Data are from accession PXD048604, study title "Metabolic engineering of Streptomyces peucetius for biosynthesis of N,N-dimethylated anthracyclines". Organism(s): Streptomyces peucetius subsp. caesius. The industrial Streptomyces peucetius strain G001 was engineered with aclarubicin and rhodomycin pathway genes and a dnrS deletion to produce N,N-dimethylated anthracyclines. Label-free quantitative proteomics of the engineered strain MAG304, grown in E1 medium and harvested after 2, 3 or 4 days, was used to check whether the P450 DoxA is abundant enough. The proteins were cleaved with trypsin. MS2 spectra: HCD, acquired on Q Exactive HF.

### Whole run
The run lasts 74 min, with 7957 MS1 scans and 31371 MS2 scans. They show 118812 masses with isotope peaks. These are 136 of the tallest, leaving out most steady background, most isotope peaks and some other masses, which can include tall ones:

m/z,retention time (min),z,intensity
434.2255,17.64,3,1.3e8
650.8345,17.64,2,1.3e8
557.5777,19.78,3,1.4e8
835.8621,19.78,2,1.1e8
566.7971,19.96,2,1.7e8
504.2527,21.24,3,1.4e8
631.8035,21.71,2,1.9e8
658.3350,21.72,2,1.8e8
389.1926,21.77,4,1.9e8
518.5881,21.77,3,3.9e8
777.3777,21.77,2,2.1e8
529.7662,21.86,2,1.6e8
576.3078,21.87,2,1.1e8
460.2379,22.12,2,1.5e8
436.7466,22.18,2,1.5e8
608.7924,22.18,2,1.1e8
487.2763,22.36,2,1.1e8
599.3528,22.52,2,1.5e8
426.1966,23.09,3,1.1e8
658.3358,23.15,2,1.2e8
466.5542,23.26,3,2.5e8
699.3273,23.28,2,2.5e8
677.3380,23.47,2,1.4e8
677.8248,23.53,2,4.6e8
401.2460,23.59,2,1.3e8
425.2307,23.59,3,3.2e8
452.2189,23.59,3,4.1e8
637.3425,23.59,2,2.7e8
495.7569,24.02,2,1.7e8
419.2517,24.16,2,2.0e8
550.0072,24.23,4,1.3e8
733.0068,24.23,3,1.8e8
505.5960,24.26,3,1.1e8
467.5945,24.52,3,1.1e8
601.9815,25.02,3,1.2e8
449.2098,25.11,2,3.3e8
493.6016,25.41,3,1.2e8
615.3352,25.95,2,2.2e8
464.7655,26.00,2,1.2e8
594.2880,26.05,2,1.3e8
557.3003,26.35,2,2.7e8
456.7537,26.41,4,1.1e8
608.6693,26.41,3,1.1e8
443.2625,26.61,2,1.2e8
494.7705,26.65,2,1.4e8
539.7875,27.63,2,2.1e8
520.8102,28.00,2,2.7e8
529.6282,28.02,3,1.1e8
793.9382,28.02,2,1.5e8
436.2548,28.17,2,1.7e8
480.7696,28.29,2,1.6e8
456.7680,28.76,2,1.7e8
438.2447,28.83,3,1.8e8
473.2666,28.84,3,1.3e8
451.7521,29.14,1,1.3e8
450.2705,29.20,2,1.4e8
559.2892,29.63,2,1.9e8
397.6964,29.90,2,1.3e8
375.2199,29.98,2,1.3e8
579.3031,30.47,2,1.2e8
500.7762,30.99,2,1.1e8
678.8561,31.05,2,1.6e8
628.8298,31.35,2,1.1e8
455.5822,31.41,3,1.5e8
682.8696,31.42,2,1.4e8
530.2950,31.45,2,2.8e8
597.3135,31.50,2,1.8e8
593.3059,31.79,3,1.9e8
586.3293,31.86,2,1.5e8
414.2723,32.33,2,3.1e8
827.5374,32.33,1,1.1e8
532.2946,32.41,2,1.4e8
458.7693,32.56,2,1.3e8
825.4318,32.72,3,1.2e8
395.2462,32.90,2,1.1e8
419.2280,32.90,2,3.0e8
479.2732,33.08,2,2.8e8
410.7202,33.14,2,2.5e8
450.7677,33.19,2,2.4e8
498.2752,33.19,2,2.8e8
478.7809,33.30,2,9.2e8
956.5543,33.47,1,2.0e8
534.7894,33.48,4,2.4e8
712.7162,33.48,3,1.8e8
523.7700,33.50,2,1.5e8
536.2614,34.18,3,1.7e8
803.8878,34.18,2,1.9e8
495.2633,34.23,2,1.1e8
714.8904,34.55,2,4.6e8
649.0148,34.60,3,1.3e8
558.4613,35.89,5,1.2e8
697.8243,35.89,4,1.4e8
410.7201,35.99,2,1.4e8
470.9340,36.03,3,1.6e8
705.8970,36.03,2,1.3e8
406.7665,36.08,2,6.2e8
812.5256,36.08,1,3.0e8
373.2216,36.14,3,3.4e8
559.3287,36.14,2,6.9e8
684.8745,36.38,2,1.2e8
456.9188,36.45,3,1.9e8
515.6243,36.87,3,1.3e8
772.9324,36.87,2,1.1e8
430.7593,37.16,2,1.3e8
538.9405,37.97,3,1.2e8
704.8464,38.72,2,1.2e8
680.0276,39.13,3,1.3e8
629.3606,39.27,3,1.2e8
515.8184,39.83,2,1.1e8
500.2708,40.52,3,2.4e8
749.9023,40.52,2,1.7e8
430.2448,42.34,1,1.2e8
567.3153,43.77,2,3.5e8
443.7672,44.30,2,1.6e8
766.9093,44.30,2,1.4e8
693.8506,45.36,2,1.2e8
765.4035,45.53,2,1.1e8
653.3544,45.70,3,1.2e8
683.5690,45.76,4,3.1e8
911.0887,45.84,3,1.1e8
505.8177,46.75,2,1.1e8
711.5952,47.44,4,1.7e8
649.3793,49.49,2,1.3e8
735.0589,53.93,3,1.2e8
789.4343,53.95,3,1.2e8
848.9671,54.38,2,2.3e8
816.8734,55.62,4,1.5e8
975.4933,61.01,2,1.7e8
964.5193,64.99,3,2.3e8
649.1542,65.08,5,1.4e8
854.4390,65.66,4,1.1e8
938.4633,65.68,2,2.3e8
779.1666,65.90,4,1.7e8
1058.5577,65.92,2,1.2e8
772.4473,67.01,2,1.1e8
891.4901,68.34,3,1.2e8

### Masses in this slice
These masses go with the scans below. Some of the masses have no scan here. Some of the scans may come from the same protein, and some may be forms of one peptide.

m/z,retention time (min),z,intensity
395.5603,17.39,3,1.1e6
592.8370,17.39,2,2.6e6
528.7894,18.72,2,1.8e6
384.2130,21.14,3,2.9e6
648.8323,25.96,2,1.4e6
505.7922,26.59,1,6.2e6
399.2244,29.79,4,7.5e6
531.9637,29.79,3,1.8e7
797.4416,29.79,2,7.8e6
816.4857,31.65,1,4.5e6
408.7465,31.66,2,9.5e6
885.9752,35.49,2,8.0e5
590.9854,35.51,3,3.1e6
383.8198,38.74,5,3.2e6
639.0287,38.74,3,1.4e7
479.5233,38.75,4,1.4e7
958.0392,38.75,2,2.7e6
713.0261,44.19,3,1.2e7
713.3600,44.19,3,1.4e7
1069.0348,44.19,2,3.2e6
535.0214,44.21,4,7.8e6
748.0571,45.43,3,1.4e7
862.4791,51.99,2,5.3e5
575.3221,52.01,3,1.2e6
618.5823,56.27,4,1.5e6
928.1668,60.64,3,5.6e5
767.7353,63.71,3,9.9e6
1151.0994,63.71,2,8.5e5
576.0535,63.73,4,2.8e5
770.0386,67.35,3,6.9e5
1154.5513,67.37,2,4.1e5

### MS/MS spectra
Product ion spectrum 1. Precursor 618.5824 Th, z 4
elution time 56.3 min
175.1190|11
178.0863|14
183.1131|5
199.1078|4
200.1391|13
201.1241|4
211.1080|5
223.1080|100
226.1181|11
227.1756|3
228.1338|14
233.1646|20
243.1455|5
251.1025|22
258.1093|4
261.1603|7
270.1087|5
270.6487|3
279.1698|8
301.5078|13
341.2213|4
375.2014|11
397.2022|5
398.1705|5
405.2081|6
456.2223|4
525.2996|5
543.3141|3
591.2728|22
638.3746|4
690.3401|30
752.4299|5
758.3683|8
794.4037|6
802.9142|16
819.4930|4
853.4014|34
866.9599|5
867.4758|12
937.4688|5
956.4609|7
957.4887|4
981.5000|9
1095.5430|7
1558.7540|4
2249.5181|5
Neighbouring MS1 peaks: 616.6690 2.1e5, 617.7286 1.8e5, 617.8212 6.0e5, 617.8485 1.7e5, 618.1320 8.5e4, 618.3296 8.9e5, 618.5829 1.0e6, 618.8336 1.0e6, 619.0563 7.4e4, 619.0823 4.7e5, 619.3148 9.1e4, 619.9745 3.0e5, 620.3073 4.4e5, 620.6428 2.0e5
Candidates:
  SYFLNIKGPELLNKYVGETER picked at isotope +1	confident, 98%
Ions assigned: 175.12 is y1 | 200.14 is internal LN-CO | 223.11 is a2 | 227.18 is internal LL | 228.13 is internal LN | 233.16 is internal FL-CO | 243.15 is internal NK | 251.10 is b2 | 261.16 is internal FL | 375.20 is internal FLN | 398.17 is b3 | 405.21 is y3 | 591.27 is y5 | 690.34 is y6 | 794.40 is y14-NH3^2 | 802.91 is y14^2 | 853.40 is y7 | 866.96 is y15^2 | 981.50 is y8 | 1095.54 is y9

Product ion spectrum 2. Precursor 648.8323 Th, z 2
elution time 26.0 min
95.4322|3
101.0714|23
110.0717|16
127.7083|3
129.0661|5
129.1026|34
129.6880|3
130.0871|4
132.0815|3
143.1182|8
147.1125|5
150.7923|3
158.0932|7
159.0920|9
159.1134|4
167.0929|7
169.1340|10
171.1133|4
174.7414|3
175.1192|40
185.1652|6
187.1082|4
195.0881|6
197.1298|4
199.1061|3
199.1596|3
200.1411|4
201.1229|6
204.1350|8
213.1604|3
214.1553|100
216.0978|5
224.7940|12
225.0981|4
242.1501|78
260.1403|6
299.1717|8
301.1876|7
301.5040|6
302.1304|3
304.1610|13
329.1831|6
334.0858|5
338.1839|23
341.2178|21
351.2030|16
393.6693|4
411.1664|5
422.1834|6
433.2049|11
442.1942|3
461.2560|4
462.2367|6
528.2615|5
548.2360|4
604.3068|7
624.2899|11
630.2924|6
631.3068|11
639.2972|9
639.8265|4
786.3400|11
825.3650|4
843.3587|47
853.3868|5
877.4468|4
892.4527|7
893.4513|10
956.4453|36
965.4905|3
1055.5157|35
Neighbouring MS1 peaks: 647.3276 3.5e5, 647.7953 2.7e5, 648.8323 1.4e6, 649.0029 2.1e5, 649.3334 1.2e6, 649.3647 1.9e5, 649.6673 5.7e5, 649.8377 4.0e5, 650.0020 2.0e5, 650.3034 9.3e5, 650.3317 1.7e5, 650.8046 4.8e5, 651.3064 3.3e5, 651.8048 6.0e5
Candidates:
  [+57.0215]-ALVIGHTDEER	fairly confident, 85%
Ions assigned: 101.07 is a1 | 110.07 is imm H | 129.07 is b1 | 143.12 is internal IG-CO | 158.09 is y1-NH3 | 167.09 is internal GH-CO | 171.11 is internal IG | 175.12 is y1 | 185.17 is internal LV-CO | 195.09 is internal GH | 213.16 is internal LV | 214.16 is a2 | 242.15 is b2 | 304.16 is y2 | 341.22 is b3 | 393.67 is y6^2 | 422.18 is y7^2 | 433.20 is y3 | 528.26 is y9^2 | 548.24 is y4 | 639.83 is parent-H2O^2 | 786.34 is y6 | 843.36 is y7 | 956.45 is y8 | 1055.52 is y9

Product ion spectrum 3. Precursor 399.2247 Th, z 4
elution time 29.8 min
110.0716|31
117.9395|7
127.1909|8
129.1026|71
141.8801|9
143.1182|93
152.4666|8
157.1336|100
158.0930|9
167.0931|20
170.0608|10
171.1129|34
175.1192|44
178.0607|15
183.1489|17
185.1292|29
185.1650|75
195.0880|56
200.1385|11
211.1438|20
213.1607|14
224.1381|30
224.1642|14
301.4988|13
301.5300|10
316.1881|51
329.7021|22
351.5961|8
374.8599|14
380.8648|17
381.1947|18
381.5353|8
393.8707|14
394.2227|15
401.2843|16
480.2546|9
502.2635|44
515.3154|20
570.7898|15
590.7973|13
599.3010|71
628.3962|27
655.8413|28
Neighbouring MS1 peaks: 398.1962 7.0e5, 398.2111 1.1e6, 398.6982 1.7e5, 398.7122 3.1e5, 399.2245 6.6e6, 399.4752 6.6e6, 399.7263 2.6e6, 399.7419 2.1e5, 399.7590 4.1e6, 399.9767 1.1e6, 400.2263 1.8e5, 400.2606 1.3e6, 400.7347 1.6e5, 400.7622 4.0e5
Candidates:
  ALVIGHTDEERVVR	confident, 99%
Ions assigned: 110.07 is imm H | 157.13 is a2 | 158.09 is y1-NH3 | 175.12 is y1 | 185.13 is b2 | 301.50 is y7^3 | 329.70 is y5^2 | 380.86 is y9^3 | 394.22 is y6^2 | 502.26 is y8^2 | 570.79 is y9^2 | 590.80 is y10-NH3^2 | 599.30 is y10^2 | 655.84 is y11^2

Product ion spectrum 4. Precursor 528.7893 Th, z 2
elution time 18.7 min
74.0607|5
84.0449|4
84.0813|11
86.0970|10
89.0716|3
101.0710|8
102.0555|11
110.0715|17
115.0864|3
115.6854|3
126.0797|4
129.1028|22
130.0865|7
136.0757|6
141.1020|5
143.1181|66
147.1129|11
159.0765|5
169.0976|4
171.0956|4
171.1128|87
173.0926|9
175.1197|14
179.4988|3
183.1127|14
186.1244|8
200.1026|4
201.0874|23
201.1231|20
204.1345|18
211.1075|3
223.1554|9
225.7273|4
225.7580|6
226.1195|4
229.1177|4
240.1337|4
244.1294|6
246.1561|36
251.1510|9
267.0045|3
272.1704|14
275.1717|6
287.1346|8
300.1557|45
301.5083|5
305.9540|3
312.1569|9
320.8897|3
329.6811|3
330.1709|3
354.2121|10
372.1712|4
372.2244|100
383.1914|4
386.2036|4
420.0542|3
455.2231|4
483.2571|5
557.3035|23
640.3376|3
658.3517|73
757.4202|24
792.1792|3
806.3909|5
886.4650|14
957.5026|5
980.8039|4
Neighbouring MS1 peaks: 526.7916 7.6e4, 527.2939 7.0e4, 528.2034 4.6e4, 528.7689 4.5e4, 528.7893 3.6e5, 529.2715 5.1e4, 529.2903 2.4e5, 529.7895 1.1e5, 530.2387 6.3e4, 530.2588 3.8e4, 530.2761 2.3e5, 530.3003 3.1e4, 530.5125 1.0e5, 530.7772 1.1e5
Candidates:
  VAEVTGQPAGK	confident, 99%
Ions assigned: 74.06 is imm T | 84.04 is imm E-H2O | 84.08 is imm K-NH3 | 101.07 is imm Q | 102.06 is imm E | 129.10 is y1-H2O | 130.09 is y1-NH3 | 141.10 is internal PA-CO | 143.12 is a2 | 147.11 is y1 | 159.08 is internal TG | 169.10 is internal PA | 171.11 is b2 | 173.09 is internal AE-CO | 183.11 is internal VT-H2O | 186.12 is y2-H2O | 201.09 is internal AE | 201.12 is internal VT | 204.13 is y2 | 211.11 is internal EV-H2O | 226.12 is internal QP | 229.12 is internal EV | 275.17 is y3 | 287.13 is internal TGQ | 300.16 is b3 | 329.68 is y7^2 | 354.21 is y4-H2O | 372.22 is y4 | 386.20 is internal VTGQ | 483.26 is y5-NH3 | 640.34 is y7-H2O | 658.35 is y7 | 757.42 is y8 | 886.47 is y9 | 957.50 is y10

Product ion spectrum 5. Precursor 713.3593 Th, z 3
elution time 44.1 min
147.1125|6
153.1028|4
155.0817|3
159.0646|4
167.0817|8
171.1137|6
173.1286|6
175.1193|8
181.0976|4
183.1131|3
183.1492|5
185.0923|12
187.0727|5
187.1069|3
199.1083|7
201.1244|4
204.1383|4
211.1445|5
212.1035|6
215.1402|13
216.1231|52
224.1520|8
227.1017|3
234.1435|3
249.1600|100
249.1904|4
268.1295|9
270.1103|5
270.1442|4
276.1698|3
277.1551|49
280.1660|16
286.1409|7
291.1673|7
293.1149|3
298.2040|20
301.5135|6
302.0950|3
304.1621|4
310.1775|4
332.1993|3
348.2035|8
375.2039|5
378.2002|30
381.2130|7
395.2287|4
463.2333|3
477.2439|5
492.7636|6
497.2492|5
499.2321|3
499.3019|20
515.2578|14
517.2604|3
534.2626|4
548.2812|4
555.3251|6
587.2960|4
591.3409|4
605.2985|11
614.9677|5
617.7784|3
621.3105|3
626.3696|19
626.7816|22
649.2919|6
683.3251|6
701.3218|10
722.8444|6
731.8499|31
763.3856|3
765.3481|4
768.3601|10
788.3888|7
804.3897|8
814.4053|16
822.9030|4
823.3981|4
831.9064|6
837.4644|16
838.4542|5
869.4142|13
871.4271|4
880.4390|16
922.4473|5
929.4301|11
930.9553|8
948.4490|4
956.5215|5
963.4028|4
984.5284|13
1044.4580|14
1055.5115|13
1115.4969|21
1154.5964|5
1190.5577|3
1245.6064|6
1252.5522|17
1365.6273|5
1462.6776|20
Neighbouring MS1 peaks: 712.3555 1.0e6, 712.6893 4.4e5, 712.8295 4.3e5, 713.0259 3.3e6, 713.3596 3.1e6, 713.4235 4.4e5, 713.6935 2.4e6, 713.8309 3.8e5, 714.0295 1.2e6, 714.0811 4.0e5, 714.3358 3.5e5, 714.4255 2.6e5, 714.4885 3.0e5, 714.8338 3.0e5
Candidates:
  YLTPSLPLHADDLGEHSGSK picked at isotope +1	confident, 99%
Ions assigned: 147.11 is y1 | 167.08 is internal PS-H2O | 171.11 is internal LG | 173.13 is internal SL-CO | 181.10 is internal TP-H2O | 183.11 is internal SL-H2O | 183.15 is internal LP-CO | 185.09 is internal PS | 187.07 is internal AD | 199.11 is internal TP | 201.12 is internal SL | 211.14 is internal LP | 215.14 is internal LT | 234.14 is y2 | 249.16 is a2 | 268.13 is internal TPS-H2O | 277.16 is b2 | 286.14 is internal TPS | 291.17 is y3 | 348.20 is internal PLH | 378.20 is b3 | 395.23 is internal PSLP | 497.25 is y5-H2O | 515.26 is y5 | 534.26 is internal PLHAD | 617.78 is y12-H2O^2 | 626.78 is y12^2 | 649.29 is internal PLHADD | 683.33 is y13^2 | 701.32 is y7 | 722.84 is y14-H2O^2 | 731.85 is y14^2 | 788.39 is y15^2 | 814.41 is y8 | 822.90 is y16-H2O^2 | 823.40 is y16-NH3^2 | 831.91 is y16^2 | 871.43 is b16-H2O^2 | 880.44 is b16^2 | 922.45 is y18-NH3^2 | 929.43 is y9 | 930.96 is y18^2 | 1044.46 is y10 | 1115.50 is y11 | 1252.55 is y12 | 1365.63 is y13 | 1462.68 is y14

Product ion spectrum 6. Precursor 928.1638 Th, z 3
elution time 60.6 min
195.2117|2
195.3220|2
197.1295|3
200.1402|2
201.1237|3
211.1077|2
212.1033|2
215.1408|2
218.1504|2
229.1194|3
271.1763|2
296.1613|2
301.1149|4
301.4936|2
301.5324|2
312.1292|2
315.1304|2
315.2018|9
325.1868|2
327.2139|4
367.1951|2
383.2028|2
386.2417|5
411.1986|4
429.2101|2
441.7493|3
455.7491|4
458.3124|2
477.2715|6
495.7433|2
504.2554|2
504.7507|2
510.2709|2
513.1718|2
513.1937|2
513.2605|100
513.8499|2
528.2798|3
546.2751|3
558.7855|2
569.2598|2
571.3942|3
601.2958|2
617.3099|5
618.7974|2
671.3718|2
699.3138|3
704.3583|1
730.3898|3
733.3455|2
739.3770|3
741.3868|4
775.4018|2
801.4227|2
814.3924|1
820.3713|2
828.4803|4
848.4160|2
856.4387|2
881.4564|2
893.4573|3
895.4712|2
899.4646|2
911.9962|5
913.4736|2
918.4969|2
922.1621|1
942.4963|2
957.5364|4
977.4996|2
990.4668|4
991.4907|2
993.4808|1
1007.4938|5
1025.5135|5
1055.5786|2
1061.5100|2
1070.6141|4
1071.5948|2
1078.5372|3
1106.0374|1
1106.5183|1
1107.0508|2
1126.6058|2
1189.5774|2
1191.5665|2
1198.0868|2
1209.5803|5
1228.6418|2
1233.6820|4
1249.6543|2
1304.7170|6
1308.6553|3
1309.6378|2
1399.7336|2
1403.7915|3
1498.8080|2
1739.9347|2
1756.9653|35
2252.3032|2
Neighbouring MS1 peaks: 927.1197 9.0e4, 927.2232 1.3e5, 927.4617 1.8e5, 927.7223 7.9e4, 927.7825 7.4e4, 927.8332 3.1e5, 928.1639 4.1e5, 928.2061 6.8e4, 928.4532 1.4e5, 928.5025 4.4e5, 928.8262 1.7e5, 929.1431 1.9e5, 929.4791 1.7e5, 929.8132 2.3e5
Candidates:
  GIRPGRGSEDPAGQVAYLEQEIAVLR picked at isotope +1	fairly confident, 90%
Ions assigned: 271.18 is y2-NH3 | 327.21 is b3 | 455.75 is b9^2 | 458.31 is y4 | 504.26 is b10-H2O^2 | 504.75 is b10-NH3^2 | 513.26 is b10^2 | 571.39 is y5 | 617.31 is b13-NH3^2 | 739.38 is b15^2 | 828.48 is y7 | 856.44 is b17^2 | 893.46 is b9-NH3 | 922.16 is parent-NH3^3 | 957.54 is y8 | 977.50 is b19^2 | 1007.49 is b10-H2O | 1025.51 is b10 | 1070.61 is y9 | 1106.04 is b21^2 | 1189.58 is b23-NH3^2 | 1198.09 is b23^2 | 1233.68 is y10 | 1304.72 is y11 | 1403.79 is y12 | 1739.93 is y16-NH3 | 1756.97 is y16

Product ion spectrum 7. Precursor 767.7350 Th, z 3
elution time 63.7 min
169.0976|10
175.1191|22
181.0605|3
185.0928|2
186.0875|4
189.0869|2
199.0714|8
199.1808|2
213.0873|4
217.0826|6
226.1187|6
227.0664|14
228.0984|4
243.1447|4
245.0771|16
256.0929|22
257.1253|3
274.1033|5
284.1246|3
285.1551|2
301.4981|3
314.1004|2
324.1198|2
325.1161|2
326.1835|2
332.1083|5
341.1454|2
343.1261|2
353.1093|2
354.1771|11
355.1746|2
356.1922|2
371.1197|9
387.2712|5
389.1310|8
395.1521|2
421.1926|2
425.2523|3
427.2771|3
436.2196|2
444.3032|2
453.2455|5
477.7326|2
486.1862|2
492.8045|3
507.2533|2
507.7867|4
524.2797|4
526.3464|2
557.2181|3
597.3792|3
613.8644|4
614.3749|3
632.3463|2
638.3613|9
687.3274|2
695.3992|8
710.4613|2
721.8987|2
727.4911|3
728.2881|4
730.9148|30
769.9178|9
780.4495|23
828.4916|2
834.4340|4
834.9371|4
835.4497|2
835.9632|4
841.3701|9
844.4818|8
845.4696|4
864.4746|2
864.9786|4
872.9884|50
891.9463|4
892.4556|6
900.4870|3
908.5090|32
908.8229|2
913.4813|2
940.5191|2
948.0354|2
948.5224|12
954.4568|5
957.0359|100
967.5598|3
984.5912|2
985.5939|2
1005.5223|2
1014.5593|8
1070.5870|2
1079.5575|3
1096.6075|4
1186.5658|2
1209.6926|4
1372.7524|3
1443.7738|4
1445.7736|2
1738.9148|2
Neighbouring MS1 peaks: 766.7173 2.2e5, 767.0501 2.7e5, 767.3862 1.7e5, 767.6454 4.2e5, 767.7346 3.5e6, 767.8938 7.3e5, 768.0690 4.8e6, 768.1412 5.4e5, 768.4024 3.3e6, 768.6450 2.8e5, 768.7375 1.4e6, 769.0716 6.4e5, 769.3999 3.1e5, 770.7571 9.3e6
Candidates:
  GSEDPAGQVAYLEQEIAVLRR	confident, 99%
Ions assigned: 169.10 is internal PA | 175.12 is y1 | 185.09 is internal DP-CO | 186.09 is internal GQ | 189.09 is internal SE-CO | 199.07 is internal SE-H2O | 213.09 is internal DP | 217.08 is internal SE | 226.12 is internal PAG | 227.07 is internal ED-H2O | 245.08 is internal ED | 256.09 is b3-H2O | 257.13 is internal AGQ | 274.10 is b3 | 284.12 is internal DPA | 285.16 is internal GQV | 314.10 is internal SED-H2O | 332.11 is internal SED | 341.15 is internal DPAG | 354.18 is internal PAGQ | 356.19 is internal AGQV | 371.12 is b4-H2O | 389.13 is b4 | 427.28 is y3-NH3 | 444.30 is y3 | 453.25 is internal PAGQV | 486.19 is b5 | 492.80 is y8^2 | 524.28 is internal PAGQVA | 526.35 is y4-NH3 | 557.22 is b6 | 597.38 is y5-NH3 | 613.86 is y10^2 | 695.40 is y11^2 | 710.46 is y6-NH3 | 727.49 is y6 | 730.91 is y12^2 | 780.45 is y13^2 | 835.96 is y14-NH3^2 | 841.37 is b9 | 844.48 is y14^2 | 864.47 is y15-NH3^2 | 864.98 is y15-NH3^2 isotope | 872.99 is y15^2 | 908.51 is y16^2 | 948.04 is y17-H2O^2 | 948.52 is y17-NH3^2 | 957.04 is y17^2 | 967.56 is y8-NH3 | 984.59 is y8 | 985.59 is y8 isotope | 1096.61 is y9-NH3 | 1209.69 is y10-NH3 | 1372.75 is y11-NH3

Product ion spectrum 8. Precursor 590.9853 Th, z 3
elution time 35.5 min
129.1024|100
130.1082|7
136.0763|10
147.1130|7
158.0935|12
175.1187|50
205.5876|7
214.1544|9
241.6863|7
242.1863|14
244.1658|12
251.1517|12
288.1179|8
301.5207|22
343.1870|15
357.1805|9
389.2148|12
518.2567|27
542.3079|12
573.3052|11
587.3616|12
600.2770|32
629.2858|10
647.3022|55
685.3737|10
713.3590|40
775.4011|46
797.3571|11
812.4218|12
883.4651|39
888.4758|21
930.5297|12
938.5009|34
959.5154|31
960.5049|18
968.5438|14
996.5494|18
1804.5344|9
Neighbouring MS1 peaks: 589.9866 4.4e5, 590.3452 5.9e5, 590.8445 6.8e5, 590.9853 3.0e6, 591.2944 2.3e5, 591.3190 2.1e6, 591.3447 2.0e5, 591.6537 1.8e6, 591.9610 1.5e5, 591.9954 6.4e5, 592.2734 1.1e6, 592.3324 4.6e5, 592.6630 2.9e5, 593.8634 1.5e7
Candidates:
  EARDQIVALKEEVDR	confident, 99%
Ions assigned: 158.09 is y1-NH3 | 175.12 is y1 | 242.19 is internal LK | 357.18 is b6^2 | 389.21 is y3 | 518.26 is y4 | 600.28 is b5 | 629.29 is y5-H2O | 647.30 is y5 | 713.36 is b6 | 775.40 is y6 | 812.42 is b7 | 883.47 is b8 | 888.48 is y7 | 959.52 is y8 | 996.55 is b9

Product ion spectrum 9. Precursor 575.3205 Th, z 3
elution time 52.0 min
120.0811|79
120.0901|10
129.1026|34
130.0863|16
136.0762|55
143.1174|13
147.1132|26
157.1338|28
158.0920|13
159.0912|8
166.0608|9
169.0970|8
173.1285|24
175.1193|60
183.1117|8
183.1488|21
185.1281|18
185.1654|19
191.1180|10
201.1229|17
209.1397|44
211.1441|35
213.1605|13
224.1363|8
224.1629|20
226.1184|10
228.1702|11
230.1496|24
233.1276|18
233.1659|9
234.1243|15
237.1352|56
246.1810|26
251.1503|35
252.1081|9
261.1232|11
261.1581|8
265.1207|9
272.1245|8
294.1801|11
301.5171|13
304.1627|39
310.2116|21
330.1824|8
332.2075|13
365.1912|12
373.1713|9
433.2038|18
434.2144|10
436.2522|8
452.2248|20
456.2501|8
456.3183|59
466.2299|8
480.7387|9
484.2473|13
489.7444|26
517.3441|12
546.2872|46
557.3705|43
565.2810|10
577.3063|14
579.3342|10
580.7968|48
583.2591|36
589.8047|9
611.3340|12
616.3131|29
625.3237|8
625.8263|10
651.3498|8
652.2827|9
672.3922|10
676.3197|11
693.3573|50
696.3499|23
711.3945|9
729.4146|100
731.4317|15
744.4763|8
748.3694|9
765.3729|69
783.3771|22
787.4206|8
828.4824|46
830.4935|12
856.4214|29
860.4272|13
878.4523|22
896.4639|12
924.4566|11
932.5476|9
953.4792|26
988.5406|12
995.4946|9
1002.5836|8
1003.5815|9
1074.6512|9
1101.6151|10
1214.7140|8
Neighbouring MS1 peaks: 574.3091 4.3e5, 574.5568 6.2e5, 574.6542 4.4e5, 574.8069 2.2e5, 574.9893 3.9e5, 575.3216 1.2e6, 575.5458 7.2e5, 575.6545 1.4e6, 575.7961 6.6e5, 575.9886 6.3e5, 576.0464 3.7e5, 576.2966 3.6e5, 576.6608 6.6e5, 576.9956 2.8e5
Candidates:
  IHNSMISLVGDTPLVK	confident, 99%
Ions assigned: 129.10 is y1-H2O | 130.09 is y1-NH3 | 147.11 is y1 | 228.17 is y2-H2O | 246.18 is y2 | 251.15 is b2 | 272.12 is internal VGD | 310.21 is internal PLV | 365.19 is b3 | 373.17 is internal VGDT | 434.21 is b4-H2O | 452.22 is b4 | 456.32 is y4 | 557.37 is y5 | 672.39 is y6 | 696.35 is b6 | 729.41 is y7 | 765.37 is b7-H2O | 783.38 is b7 | 828.48 is y8 | 878.45 is b8-H2O | 896.46 is b8
Likely also present: HVLGGFHTELSAPPYFIEER (4+), giving 175.12 is y1 | 237.14 is b2 | 304.16 is y2 | 433.20 is y3 | 546.29 is y4 | 611.33 is b6 | 693.36 is y5 | 856.42 is y6

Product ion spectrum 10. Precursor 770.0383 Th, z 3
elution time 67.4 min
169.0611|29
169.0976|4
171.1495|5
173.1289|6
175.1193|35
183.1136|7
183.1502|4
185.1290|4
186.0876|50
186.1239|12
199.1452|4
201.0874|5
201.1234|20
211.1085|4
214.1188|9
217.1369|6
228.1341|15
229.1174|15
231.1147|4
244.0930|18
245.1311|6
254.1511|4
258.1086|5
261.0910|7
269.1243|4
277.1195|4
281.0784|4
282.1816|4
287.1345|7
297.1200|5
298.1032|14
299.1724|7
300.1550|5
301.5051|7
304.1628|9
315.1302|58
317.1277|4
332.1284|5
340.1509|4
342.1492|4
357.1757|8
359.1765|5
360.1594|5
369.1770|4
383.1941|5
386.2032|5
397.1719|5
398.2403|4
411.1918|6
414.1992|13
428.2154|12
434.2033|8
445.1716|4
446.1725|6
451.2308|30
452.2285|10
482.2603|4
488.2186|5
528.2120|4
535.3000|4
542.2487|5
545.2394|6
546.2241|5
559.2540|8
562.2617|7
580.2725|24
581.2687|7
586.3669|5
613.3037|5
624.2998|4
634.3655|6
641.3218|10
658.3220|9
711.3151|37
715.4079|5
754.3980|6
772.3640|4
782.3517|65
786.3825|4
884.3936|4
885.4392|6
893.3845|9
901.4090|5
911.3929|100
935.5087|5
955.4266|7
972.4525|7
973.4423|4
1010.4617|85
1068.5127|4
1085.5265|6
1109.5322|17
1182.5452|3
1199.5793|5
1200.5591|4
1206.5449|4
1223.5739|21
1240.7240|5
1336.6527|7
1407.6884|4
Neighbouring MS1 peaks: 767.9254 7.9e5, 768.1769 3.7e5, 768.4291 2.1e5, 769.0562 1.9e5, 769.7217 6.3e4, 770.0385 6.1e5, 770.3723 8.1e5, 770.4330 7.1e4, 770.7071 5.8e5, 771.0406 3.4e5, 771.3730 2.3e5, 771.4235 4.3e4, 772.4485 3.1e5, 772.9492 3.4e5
Candidates:
  GQEVMLNEALNVVEAMEFER	confident, 99%
Ions assigned: 169.06 is b2-NH3 | 171.15 is internal VV-CO | 175.12 is y1 | 185.13 is internal AL | 186.09 is b2 | 186.12 is internal NV-CO | 199.15 is internal VV | 201.09 is internal EA | 201.12 is internal EV-CO | 211.11 is internal EV-H2O | 214.12 is internal NV | 217.14 is internal ML-CO | 228.13 is internal LN | 229.12 is internal EV | 231.11 is internal VM | 244.09 is internal NE | 245.13 is internal ML | 258.11 is internal QE | 261.09 is internal ME | 277.12 is internal EF | 287.13 is a3 | 297.12 is b3-H2O | 298.10 is b3-NH3 | 299.17 is internal ALN | 300.16 is internal VEA | 304.16 is y2 | 315.13 is b3 | 332.13 is internal EAM | 342.15 is internal EVM-H2O | 357.18 is internal QEV | 359.18 is internal MLN | 360.16 is internal EVM | 386.20 is a4 | 397.17 is b4-NH3 | 398.24 is internal ALNV | 414.20 is b4 | 428.22 is internal LNEA | 434.20 is y3-NH3 | 451.23 is y3 | 488.22 is internal QEVM | 528.21 is b5-NH3 | 545.24 is b5 | 562.26 is y4-H2O | 580.27 is y4 | 658.32 is b6 | 711.32 is y5 | 772.36 is b7 | 782.35 is y6 | 893.38 is y7-H2O | 901.41 is b8 | 911.39 is y7 | 955.43 is b9-NH3 | 972.45 is b9 | 1010.46 is y8 | 1068.51 is b10-NH3 | 1085.53 is b10 | 1109.53 is y9 | 1182.55 is b11-NH3 | 1199.58 is b11 | 1206.54 is y10-NH3 | 1223.57 is y10 | 1336.65 is y11 | 1407.69 is y12

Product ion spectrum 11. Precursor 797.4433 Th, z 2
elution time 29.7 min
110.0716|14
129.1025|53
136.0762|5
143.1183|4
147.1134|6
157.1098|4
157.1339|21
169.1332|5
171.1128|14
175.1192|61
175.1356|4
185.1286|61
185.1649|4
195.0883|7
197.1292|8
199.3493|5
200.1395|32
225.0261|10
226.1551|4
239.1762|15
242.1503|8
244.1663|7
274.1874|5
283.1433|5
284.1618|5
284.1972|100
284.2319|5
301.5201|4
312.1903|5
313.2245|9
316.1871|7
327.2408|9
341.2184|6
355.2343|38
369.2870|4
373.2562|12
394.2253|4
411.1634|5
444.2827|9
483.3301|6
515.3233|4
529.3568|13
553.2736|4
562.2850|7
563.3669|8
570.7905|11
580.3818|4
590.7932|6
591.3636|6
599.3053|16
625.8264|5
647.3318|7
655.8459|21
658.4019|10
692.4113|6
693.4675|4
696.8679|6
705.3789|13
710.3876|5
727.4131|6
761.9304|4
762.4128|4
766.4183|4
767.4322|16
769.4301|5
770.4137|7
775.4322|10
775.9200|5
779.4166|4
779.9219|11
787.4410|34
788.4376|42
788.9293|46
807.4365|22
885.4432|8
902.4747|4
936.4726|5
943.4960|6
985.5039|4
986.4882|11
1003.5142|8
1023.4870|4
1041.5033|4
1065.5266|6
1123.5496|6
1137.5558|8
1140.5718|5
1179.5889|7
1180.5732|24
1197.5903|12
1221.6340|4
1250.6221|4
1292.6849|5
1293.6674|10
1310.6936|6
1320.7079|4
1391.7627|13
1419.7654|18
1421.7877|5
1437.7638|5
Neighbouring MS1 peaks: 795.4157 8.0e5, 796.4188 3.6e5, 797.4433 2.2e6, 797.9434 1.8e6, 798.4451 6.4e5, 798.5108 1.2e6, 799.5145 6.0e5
The same neutral mass as scan 3, in a different charge state and at about the same time. The peaks in common include scan 3's b2, y1, y9^2, y10^2 and y11^2.
Candidates:
  ALVIGHTDEERVVR	confident, 99%
Ions assigned: 110.07 is imm H | 143.12 is internal IG-CO | 157.11 is y1-H2O | 157.13 is a2 | 171.11 is internal IG | 175.12 is y1 | 185.13 is b2 | 195.09 is internal GH | 274.19 is y2 | 284.20 is b3 | 373.26 is y3 | 411.16 is internal GHTD | 529.36 is y4 | 562.29 is y9-NH3^2 | 563.37 is a6 | 570.79 is y9^2 | 590.79 is y10-NH3^2 | 591.36 is b6 | 599.31 is y10^2 | 647.33 is y11-NH3^2 | 655.85 is y11^2 | 658.40 is y5 | 692.41 is b7 | 696.87 is y12-NH3^2 | 705.38 is y12^2 | 710.39 is b13^2 | 761.93 is y13^2 | 769.43 is y6-H2O | 770.41 is y6-NH3 | 787.44 is y6 | 788.44 is parent-H2O^2 | 788.93 is parent-NH3^2 | 807.44 is b8 | 885.44 is y7-NH3 | 902.47 is y7 | 936.47 is b9 | 985.50 is y8-H2O | 986.49 is y8-NH3 | 1003.51 is y8 | 1065.53 is b10 | 1123.55 is y9-NH3 | 1140.57 is y9 | 1179.59 is y10-H2O | 1180.57 is y10-NH3 | 1197.59 is y10 | 1221.63 is b11 | 1292.68 is y11-H2O | 1293.67 is y11-NH3 | 1310.69 is y11 | 1320.71 is b12 | 1391.76 is y12-H2O | 1419.77 is b13

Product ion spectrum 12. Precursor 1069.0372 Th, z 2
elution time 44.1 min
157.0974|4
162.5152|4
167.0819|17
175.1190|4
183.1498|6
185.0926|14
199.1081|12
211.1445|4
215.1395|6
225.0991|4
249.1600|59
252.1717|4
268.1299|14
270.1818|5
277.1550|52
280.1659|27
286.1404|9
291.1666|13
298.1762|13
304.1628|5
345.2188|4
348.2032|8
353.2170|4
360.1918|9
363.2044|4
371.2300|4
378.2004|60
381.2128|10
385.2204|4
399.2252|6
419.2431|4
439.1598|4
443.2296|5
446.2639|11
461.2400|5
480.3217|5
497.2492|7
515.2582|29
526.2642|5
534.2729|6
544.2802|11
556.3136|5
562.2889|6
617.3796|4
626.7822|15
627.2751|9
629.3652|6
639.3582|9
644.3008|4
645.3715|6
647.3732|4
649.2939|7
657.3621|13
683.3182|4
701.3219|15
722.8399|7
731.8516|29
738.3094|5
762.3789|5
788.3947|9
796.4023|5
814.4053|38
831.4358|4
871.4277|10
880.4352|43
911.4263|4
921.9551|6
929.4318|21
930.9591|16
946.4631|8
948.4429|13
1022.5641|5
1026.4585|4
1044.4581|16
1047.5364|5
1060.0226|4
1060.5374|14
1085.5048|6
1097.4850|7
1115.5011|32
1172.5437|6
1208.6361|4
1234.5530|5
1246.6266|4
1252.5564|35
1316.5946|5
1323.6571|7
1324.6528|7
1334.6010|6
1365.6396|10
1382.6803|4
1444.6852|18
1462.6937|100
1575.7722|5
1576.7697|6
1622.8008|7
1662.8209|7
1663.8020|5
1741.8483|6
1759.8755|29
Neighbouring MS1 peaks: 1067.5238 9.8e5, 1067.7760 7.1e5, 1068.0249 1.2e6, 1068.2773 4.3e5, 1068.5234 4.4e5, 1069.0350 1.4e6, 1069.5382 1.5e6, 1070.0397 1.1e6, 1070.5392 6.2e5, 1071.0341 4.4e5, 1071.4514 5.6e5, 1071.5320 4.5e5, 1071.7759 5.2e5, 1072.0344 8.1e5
Candidates:
  YLTPSLPLHADDLGEHSGSK	confident, 99%
Ions assigned: 157.10 is internal PS-CO | 167.08 is internal PS-H2O | 183.15 is internal LP-CO | 185.09 is internal PS | 199.11 is internal TP | 211.14 is internal LP | 215.14 is internal LT | 225.10 is internal HS | 249.16 is a2 | 268.13 is internal TPS-H2O | 277.16 is b2 | 280.17 is internal PSL-H2O | 286.14 is internal TPS | 291.17 is y3 | 298.18 is internal PSL | 348.20 is internal PLH | 360.19 is b3-H2O | 378.20 is b3 | 399.23 is internal LTPS | 419.24 is internal PLHA | 439.16 is internal HADD | 497.25 is y5-H2O | 515.26 is y5 | 544.28 is b5-H2O | 562.29 is b5 | 626.78 is y12^2 | 627.28 is y6-NH3 | 644.30 is y6 | 645.37 is internal PSLPLH | 649.29 is internal PLHADD | 657.36 is b6-H2O | 683.32 is y13^2 | 701.32 is y7 | 722.84 is y14-H2O^2 | 731.85 is y14^2 | 788.39 is y15^2 | 796.40 is y8-H2O | 814.41 is y8 | 871.43 is b16-H2O^2 | 880.44 is b16^2 | 911.43 is y9-H2O | 921.96 is y18-H2O^2 | 929.43 is y9 | 930.96 is y18^2 | 1022.56 is b9 | 1026.46 is y10-H2O | 1044.46 is y10 | 1060.02 is parent-H2O^2 | 1097.49 is y11-H2O | 1115.50 is y11 | 1208.64 is b11 | 1234.55 is y12-H2O | 1252.56 is y12 | 1323.66 is b12 | 1324.65 is b12 isotope | 1365.64 is y13 | 1444.69 is y14-H2O | 1462.69 is y14 | 1575.77 is y15 | 1576.77 is y15 isotope | 1622.80 is b15 | 1662.82 is y16 | 1741.85 is b16-H2O | 1759.88 is b16

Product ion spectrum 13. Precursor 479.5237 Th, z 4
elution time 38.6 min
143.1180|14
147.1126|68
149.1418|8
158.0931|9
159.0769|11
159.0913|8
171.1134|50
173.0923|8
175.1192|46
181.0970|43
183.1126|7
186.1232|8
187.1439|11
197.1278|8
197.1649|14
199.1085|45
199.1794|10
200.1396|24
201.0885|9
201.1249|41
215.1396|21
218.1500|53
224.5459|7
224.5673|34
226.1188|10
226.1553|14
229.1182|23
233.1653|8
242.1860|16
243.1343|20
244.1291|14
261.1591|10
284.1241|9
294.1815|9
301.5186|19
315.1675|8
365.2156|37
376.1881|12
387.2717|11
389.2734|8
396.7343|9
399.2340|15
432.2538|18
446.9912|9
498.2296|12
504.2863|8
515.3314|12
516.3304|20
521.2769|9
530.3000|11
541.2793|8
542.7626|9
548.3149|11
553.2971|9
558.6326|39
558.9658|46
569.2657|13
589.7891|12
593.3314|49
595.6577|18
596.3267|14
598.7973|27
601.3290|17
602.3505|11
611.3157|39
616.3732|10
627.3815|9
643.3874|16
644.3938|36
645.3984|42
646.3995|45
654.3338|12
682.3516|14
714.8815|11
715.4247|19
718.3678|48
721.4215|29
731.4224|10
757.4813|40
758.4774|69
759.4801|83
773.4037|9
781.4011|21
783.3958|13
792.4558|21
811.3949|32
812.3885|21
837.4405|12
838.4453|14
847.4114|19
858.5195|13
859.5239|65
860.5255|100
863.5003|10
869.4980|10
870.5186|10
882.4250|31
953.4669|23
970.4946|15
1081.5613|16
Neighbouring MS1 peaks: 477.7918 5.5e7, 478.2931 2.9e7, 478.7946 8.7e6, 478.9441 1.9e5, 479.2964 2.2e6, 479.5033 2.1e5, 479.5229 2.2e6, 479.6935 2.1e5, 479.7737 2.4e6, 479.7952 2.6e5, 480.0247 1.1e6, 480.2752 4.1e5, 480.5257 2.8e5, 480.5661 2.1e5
Candidates:
  IKIERPDAEAAKDIFAK	confident, 99%
Ions assigned: 147.11 is y1 | 183.11 is y3^2 | 200.14 is y2-H2O | 201.12 is y2-NH3 | 218.15 is y2 | 242.19 is b2 | 365.22 is y3 | 396.73 is y7^2 | 432.25 is y8^2 | 553.30 is b10-H2O^2 | 558.63 is y15^3 | 558.97 is y15^3 isotope | 593.33 is y5 | 601.33 is y16^3 | 721.42 is y6 | 792.46 is y7 | 837.44 is y15^2 | 863.50 is y8

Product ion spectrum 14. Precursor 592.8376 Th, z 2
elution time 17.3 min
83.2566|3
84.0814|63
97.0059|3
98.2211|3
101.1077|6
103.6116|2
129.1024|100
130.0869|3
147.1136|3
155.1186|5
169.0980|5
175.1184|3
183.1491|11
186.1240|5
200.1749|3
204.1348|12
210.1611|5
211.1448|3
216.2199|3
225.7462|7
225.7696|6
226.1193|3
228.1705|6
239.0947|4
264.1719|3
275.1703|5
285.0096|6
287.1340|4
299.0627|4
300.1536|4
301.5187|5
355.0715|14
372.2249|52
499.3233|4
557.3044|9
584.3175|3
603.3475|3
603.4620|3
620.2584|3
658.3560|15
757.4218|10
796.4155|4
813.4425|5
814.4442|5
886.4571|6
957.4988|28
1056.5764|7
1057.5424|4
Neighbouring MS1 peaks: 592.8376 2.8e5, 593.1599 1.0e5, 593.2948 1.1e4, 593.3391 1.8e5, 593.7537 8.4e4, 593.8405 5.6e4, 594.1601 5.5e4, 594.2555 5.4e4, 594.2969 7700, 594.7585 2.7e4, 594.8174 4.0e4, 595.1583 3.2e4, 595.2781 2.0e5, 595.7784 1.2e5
Relative to scan 4, the neutral mass is about 128.10 Da heavier. Recurring here: that scan's y1, y2, y3, y4, y7, y8, y9 and y10.
Candidates:
  KVAEVTGQPAGK	confident, 99%
Ions assigned: 84.08 is imm K-NH3 | 101.11 is a1 | 129.10 is y1-H2O | 130.09 is y1-NH3 | 147.11 is y1 | 186.12 is y2-H2O | 200.17 is a2 | 204.13 is y2 | 210.16 is b2-H2O | 211.14 is b2-NH3 | 226.12 is internal PAG | 228.17 is b2 | 275.17 is y3 | 287.13 is internal TGQ | 300.15 is internal VAE | 372.22 is y4 | 557.30 is y6 | 584.32 is parent-NH3^2 | 658.36 is y7 | 757.42 is y8 | 796.42 is b8-NH3 | 813.44 is b8 | 814.44 is b8 isotope | 886.46 is y9 | 957.50 is y10 | 1056.58 is y11

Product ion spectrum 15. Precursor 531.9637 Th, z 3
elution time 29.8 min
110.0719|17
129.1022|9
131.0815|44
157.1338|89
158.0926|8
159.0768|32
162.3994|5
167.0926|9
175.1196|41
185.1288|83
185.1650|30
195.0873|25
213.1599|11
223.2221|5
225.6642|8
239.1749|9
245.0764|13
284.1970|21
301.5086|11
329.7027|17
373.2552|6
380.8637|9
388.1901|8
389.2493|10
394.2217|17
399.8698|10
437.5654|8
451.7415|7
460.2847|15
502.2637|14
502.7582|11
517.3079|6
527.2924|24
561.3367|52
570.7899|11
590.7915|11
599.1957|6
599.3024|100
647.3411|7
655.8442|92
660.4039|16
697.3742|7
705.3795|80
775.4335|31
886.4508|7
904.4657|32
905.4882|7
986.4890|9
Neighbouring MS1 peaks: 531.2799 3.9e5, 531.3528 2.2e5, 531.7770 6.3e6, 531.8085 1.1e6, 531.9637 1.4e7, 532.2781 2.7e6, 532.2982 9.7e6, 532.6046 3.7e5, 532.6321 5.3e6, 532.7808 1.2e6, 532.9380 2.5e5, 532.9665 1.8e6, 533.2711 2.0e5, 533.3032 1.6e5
The same neutral mass as scan 3, at another charge and at about the same time. Shared peaks include that scan's b2, y1, y5^2, y6^2, y8^2, y9^2, y10^2 and y11^2.
Candidates:
  ALVIGHTDEERVVR	confident, 99%
Ions assigned: 110.07 is imm H | 157.13 is a2 | 158.09 is y1-NH3 | 167.09 is internal GH-CO | 175.12 is y1 | 185.13 is b2 | 185.17 is internal LV-CO | 195.09 is internal GH | 213.16 is internal LV | 245.08 is internal DE | 284.20 is b3 | 329.70 is y5^2 | 373.26 is y3 | 394.22 is y6^2 | 437.57 is y11^3 | 451.74 is y7^2 | 502.26 is y8^2 | 570.79 is y9^2 | 590.79 is y10-NH3^2 | 599.30 is y10^2 | 647.34 is y11-NH3^2 | 655.84 is y11^2 | 705.38 is y12^2 | 986.49 is y8-NH3

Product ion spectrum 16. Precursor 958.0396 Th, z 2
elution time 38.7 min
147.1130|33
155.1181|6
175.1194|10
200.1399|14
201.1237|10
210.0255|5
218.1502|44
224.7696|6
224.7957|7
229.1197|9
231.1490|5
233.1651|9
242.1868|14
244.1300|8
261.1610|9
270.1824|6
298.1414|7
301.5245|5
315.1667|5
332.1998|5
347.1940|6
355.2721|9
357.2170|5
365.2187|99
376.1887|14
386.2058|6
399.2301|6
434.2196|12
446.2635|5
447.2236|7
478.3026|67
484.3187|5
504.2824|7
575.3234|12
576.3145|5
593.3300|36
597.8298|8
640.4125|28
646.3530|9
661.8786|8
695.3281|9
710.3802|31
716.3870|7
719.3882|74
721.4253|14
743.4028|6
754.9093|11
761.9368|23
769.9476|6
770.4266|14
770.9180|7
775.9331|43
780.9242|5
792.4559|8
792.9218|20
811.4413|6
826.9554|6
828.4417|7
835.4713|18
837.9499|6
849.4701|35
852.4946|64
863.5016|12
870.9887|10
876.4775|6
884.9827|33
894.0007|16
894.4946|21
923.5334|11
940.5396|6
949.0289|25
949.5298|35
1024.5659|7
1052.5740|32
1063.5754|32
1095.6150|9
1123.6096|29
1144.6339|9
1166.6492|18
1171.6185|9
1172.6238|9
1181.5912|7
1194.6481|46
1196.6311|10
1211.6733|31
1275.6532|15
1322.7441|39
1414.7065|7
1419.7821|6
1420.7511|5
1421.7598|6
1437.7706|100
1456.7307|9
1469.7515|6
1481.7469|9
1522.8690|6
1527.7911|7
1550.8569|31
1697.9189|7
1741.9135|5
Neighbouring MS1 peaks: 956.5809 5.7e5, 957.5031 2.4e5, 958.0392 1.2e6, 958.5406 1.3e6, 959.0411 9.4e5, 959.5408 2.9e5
The same neutral mass as scan 13, in a different charge state and at about the same time. The peaks in common include that scan's b2, y1, y2, y3, y5, y6, y7 and y8.
Candidates:
  IKIERPDAEAAKDIFAK	confident, 98%
Ions assigned: 147.11 is y1 | 200.14 is y2-H2O | 201.12 is y2-NH3 | 218.15 is y2 | 229.12 is internal DI | 233.17 is internal IF-CO | 242.19 is b2 | 244.13 is internal KD | 261.16 is internal IF | 315.17 is internal AKD | 332.20 is internal IFA | 355.27 is b3 | 365.22 is y3 | 376.19 is internal DIF | 386.21 is internal AAKD | 447.22 is internal DIFA | 478.30 is y4 | 484.32 is b4 | 504.28 is internal KDIF | 575.32 is y5-H2O | 593.33 is y5 | 597.83 is b11^2 | 640.41 is b5 | 661.88 is b12^2 | 710.38 is b13-H2O^2 | 716.39 is y13^2 | 719.39 is b13^2 | 721.43 is y6 | 775.93 is b14^2 | 792.46 is y7 | 828.44 is y15-H2O^2 | 835.47 is b7-NH3 | 849.47 is b15^2 | 852.49 is b7 | 863.50 is y8 | 876.48 is b16-NH3^2 | 884.98 is b16^2 | 923.53 is b8 | 949.03 is parent-H2O^2 | 949.53 is parent-NH3^2 | 1052.57 is b9 | 1063.58 is y10 | 1095.62 is a10 | 1123.61 is b10 | 1166.65 is a11 | 1194.65 is b11 | 1275.65 is y12 | 1322.74 is b12 | 1420.75 is b13-NH3 | 1421.76 is b13-NH3 isotope | 1437.77 is b13 | 1522.87 is a14 | 1550.86 is b14 | 1697.92 is b15

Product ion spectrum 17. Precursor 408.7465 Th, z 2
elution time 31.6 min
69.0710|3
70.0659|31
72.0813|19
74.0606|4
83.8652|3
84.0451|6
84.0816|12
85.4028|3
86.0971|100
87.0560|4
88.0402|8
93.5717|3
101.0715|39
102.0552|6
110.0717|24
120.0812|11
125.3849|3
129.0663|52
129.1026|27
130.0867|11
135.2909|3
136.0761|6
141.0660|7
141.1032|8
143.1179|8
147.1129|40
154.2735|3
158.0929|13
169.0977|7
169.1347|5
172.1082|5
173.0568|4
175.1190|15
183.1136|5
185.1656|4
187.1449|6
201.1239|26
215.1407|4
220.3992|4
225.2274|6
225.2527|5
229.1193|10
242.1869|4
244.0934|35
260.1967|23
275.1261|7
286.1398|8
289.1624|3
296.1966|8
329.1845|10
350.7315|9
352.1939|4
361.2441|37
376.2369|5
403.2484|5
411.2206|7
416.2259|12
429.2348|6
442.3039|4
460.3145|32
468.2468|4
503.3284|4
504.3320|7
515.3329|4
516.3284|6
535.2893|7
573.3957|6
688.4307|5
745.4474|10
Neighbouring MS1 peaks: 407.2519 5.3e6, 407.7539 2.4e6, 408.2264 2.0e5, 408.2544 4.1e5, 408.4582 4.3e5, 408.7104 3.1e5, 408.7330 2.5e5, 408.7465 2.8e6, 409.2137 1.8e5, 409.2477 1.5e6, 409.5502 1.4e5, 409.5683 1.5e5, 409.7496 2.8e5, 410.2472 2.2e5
Candidates:
  AGDIVTLK	confident, 99%
Ions assigned: 72.08 is imm V | 74.06 is imm T | 84.08 is imm K-NH3 | 86.10 is imm L/I | 88.04 is imm D | 101.07 is a2 | 129.07 is b2 | 129.10 is y1-H2O | 130.09 is y1-NH3 | 147.11 is y1 | 173.06 is internal GD | 183.11 is internal VT-H2O | 187.14 is internal TL-CO | 201.12 is internal VT | 215.14 is internal TL | 229.12 is internal DI | 242.19 is y2-H2O | 244.09 is b3 | 260.20 is y2 | 286.14 is internal GDI | 361.24 is y3 | 429.23 is internal DIVT | 442.30 is y4-H2O | 460.31 is y4 | 573.40 is y5 | 688.43 is y6 | 745.45 is y7

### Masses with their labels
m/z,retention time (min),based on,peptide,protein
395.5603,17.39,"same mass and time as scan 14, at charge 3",KVAEVTGQPAGK,arc
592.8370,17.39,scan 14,KVAEVTGQPAGK,arc
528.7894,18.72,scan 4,VAEVTGQPAGK,arc
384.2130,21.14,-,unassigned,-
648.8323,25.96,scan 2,[+57.0215]-ALVIGHTDEER,arc
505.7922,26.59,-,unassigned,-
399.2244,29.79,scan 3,ALVIGHTDEERVVR,arc
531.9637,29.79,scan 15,ALVIGHTDEERVVR,arc
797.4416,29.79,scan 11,ALVIGHTDEERVVR,arc
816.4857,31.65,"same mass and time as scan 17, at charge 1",AGDIVTLK,arc
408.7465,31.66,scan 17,AGDIVTLK,arc
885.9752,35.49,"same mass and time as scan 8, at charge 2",EARDQIVALKEEVDR,arc
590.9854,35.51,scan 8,EARDQIVALKEEVDR,arc
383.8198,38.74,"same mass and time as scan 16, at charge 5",IKIERPDAEAAKDIFAK,arc
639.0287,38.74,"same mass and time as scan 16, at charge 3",IKIERPDAEAAKDIFAK,arc
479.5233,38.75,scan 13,IKIERPDAEAAKDIFAK,arc
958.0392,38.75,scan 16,IKIERPDAEAAKDIFAK,arc
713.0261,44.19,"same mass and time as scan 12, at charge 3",YLTPSLPLHADDLGEHSGSK,arc
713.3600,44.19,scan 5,YLTPSLPLHADDLGEHSGSK picked at isotope +1,arc
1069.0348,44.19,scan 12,YLTPSLPLHADDLGEHSGSK,arc
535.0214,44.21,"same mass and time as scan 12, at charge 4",YLTPSLPLHADDLGEHSGSK,arc
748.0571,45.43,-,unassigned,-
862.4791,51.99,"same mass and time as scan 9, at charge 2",IHNSMISLVGDTPLVK,-
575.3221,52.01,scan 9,IHNSMISLVGDTPLVK,-
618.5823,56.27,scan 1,SYFLNIKGPELLNKYVGETER picked at isotope +1,arc
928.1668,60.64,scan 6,GIRPGRGSEDPAGQVAYLEQEIAVLR picked at isotope +1,arc
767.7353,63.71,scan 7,GSEDPAGQVAYLEQEIAVLRR,arc
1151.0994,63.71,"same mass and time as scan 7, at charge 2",GSEDPAGQVAYLEQEIAVLRR,arc
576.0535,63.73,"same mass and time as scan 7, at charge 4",GSEDPAGQVAYLEQEIAVLRR,arc
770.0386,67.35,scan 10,GQEVMLNEALNVVEAMEFER,arc
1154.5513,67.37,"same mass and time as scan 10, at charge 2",GQEVMLNEALNVVEAMEFER,arc

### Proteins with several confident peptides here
- Scans 1, 2, 3, 4, 5, 6, 7, 8, 10, 11, 12, 13, 14, 15, 16 and 17: 12 peptides of AAA ATPase forming ring-shaped complexes (arc, A0ABY6I318). These scans cover residues 11-37, 76-90, 135-162, 171-184, 293-325 and 413-449 of its 588 residues.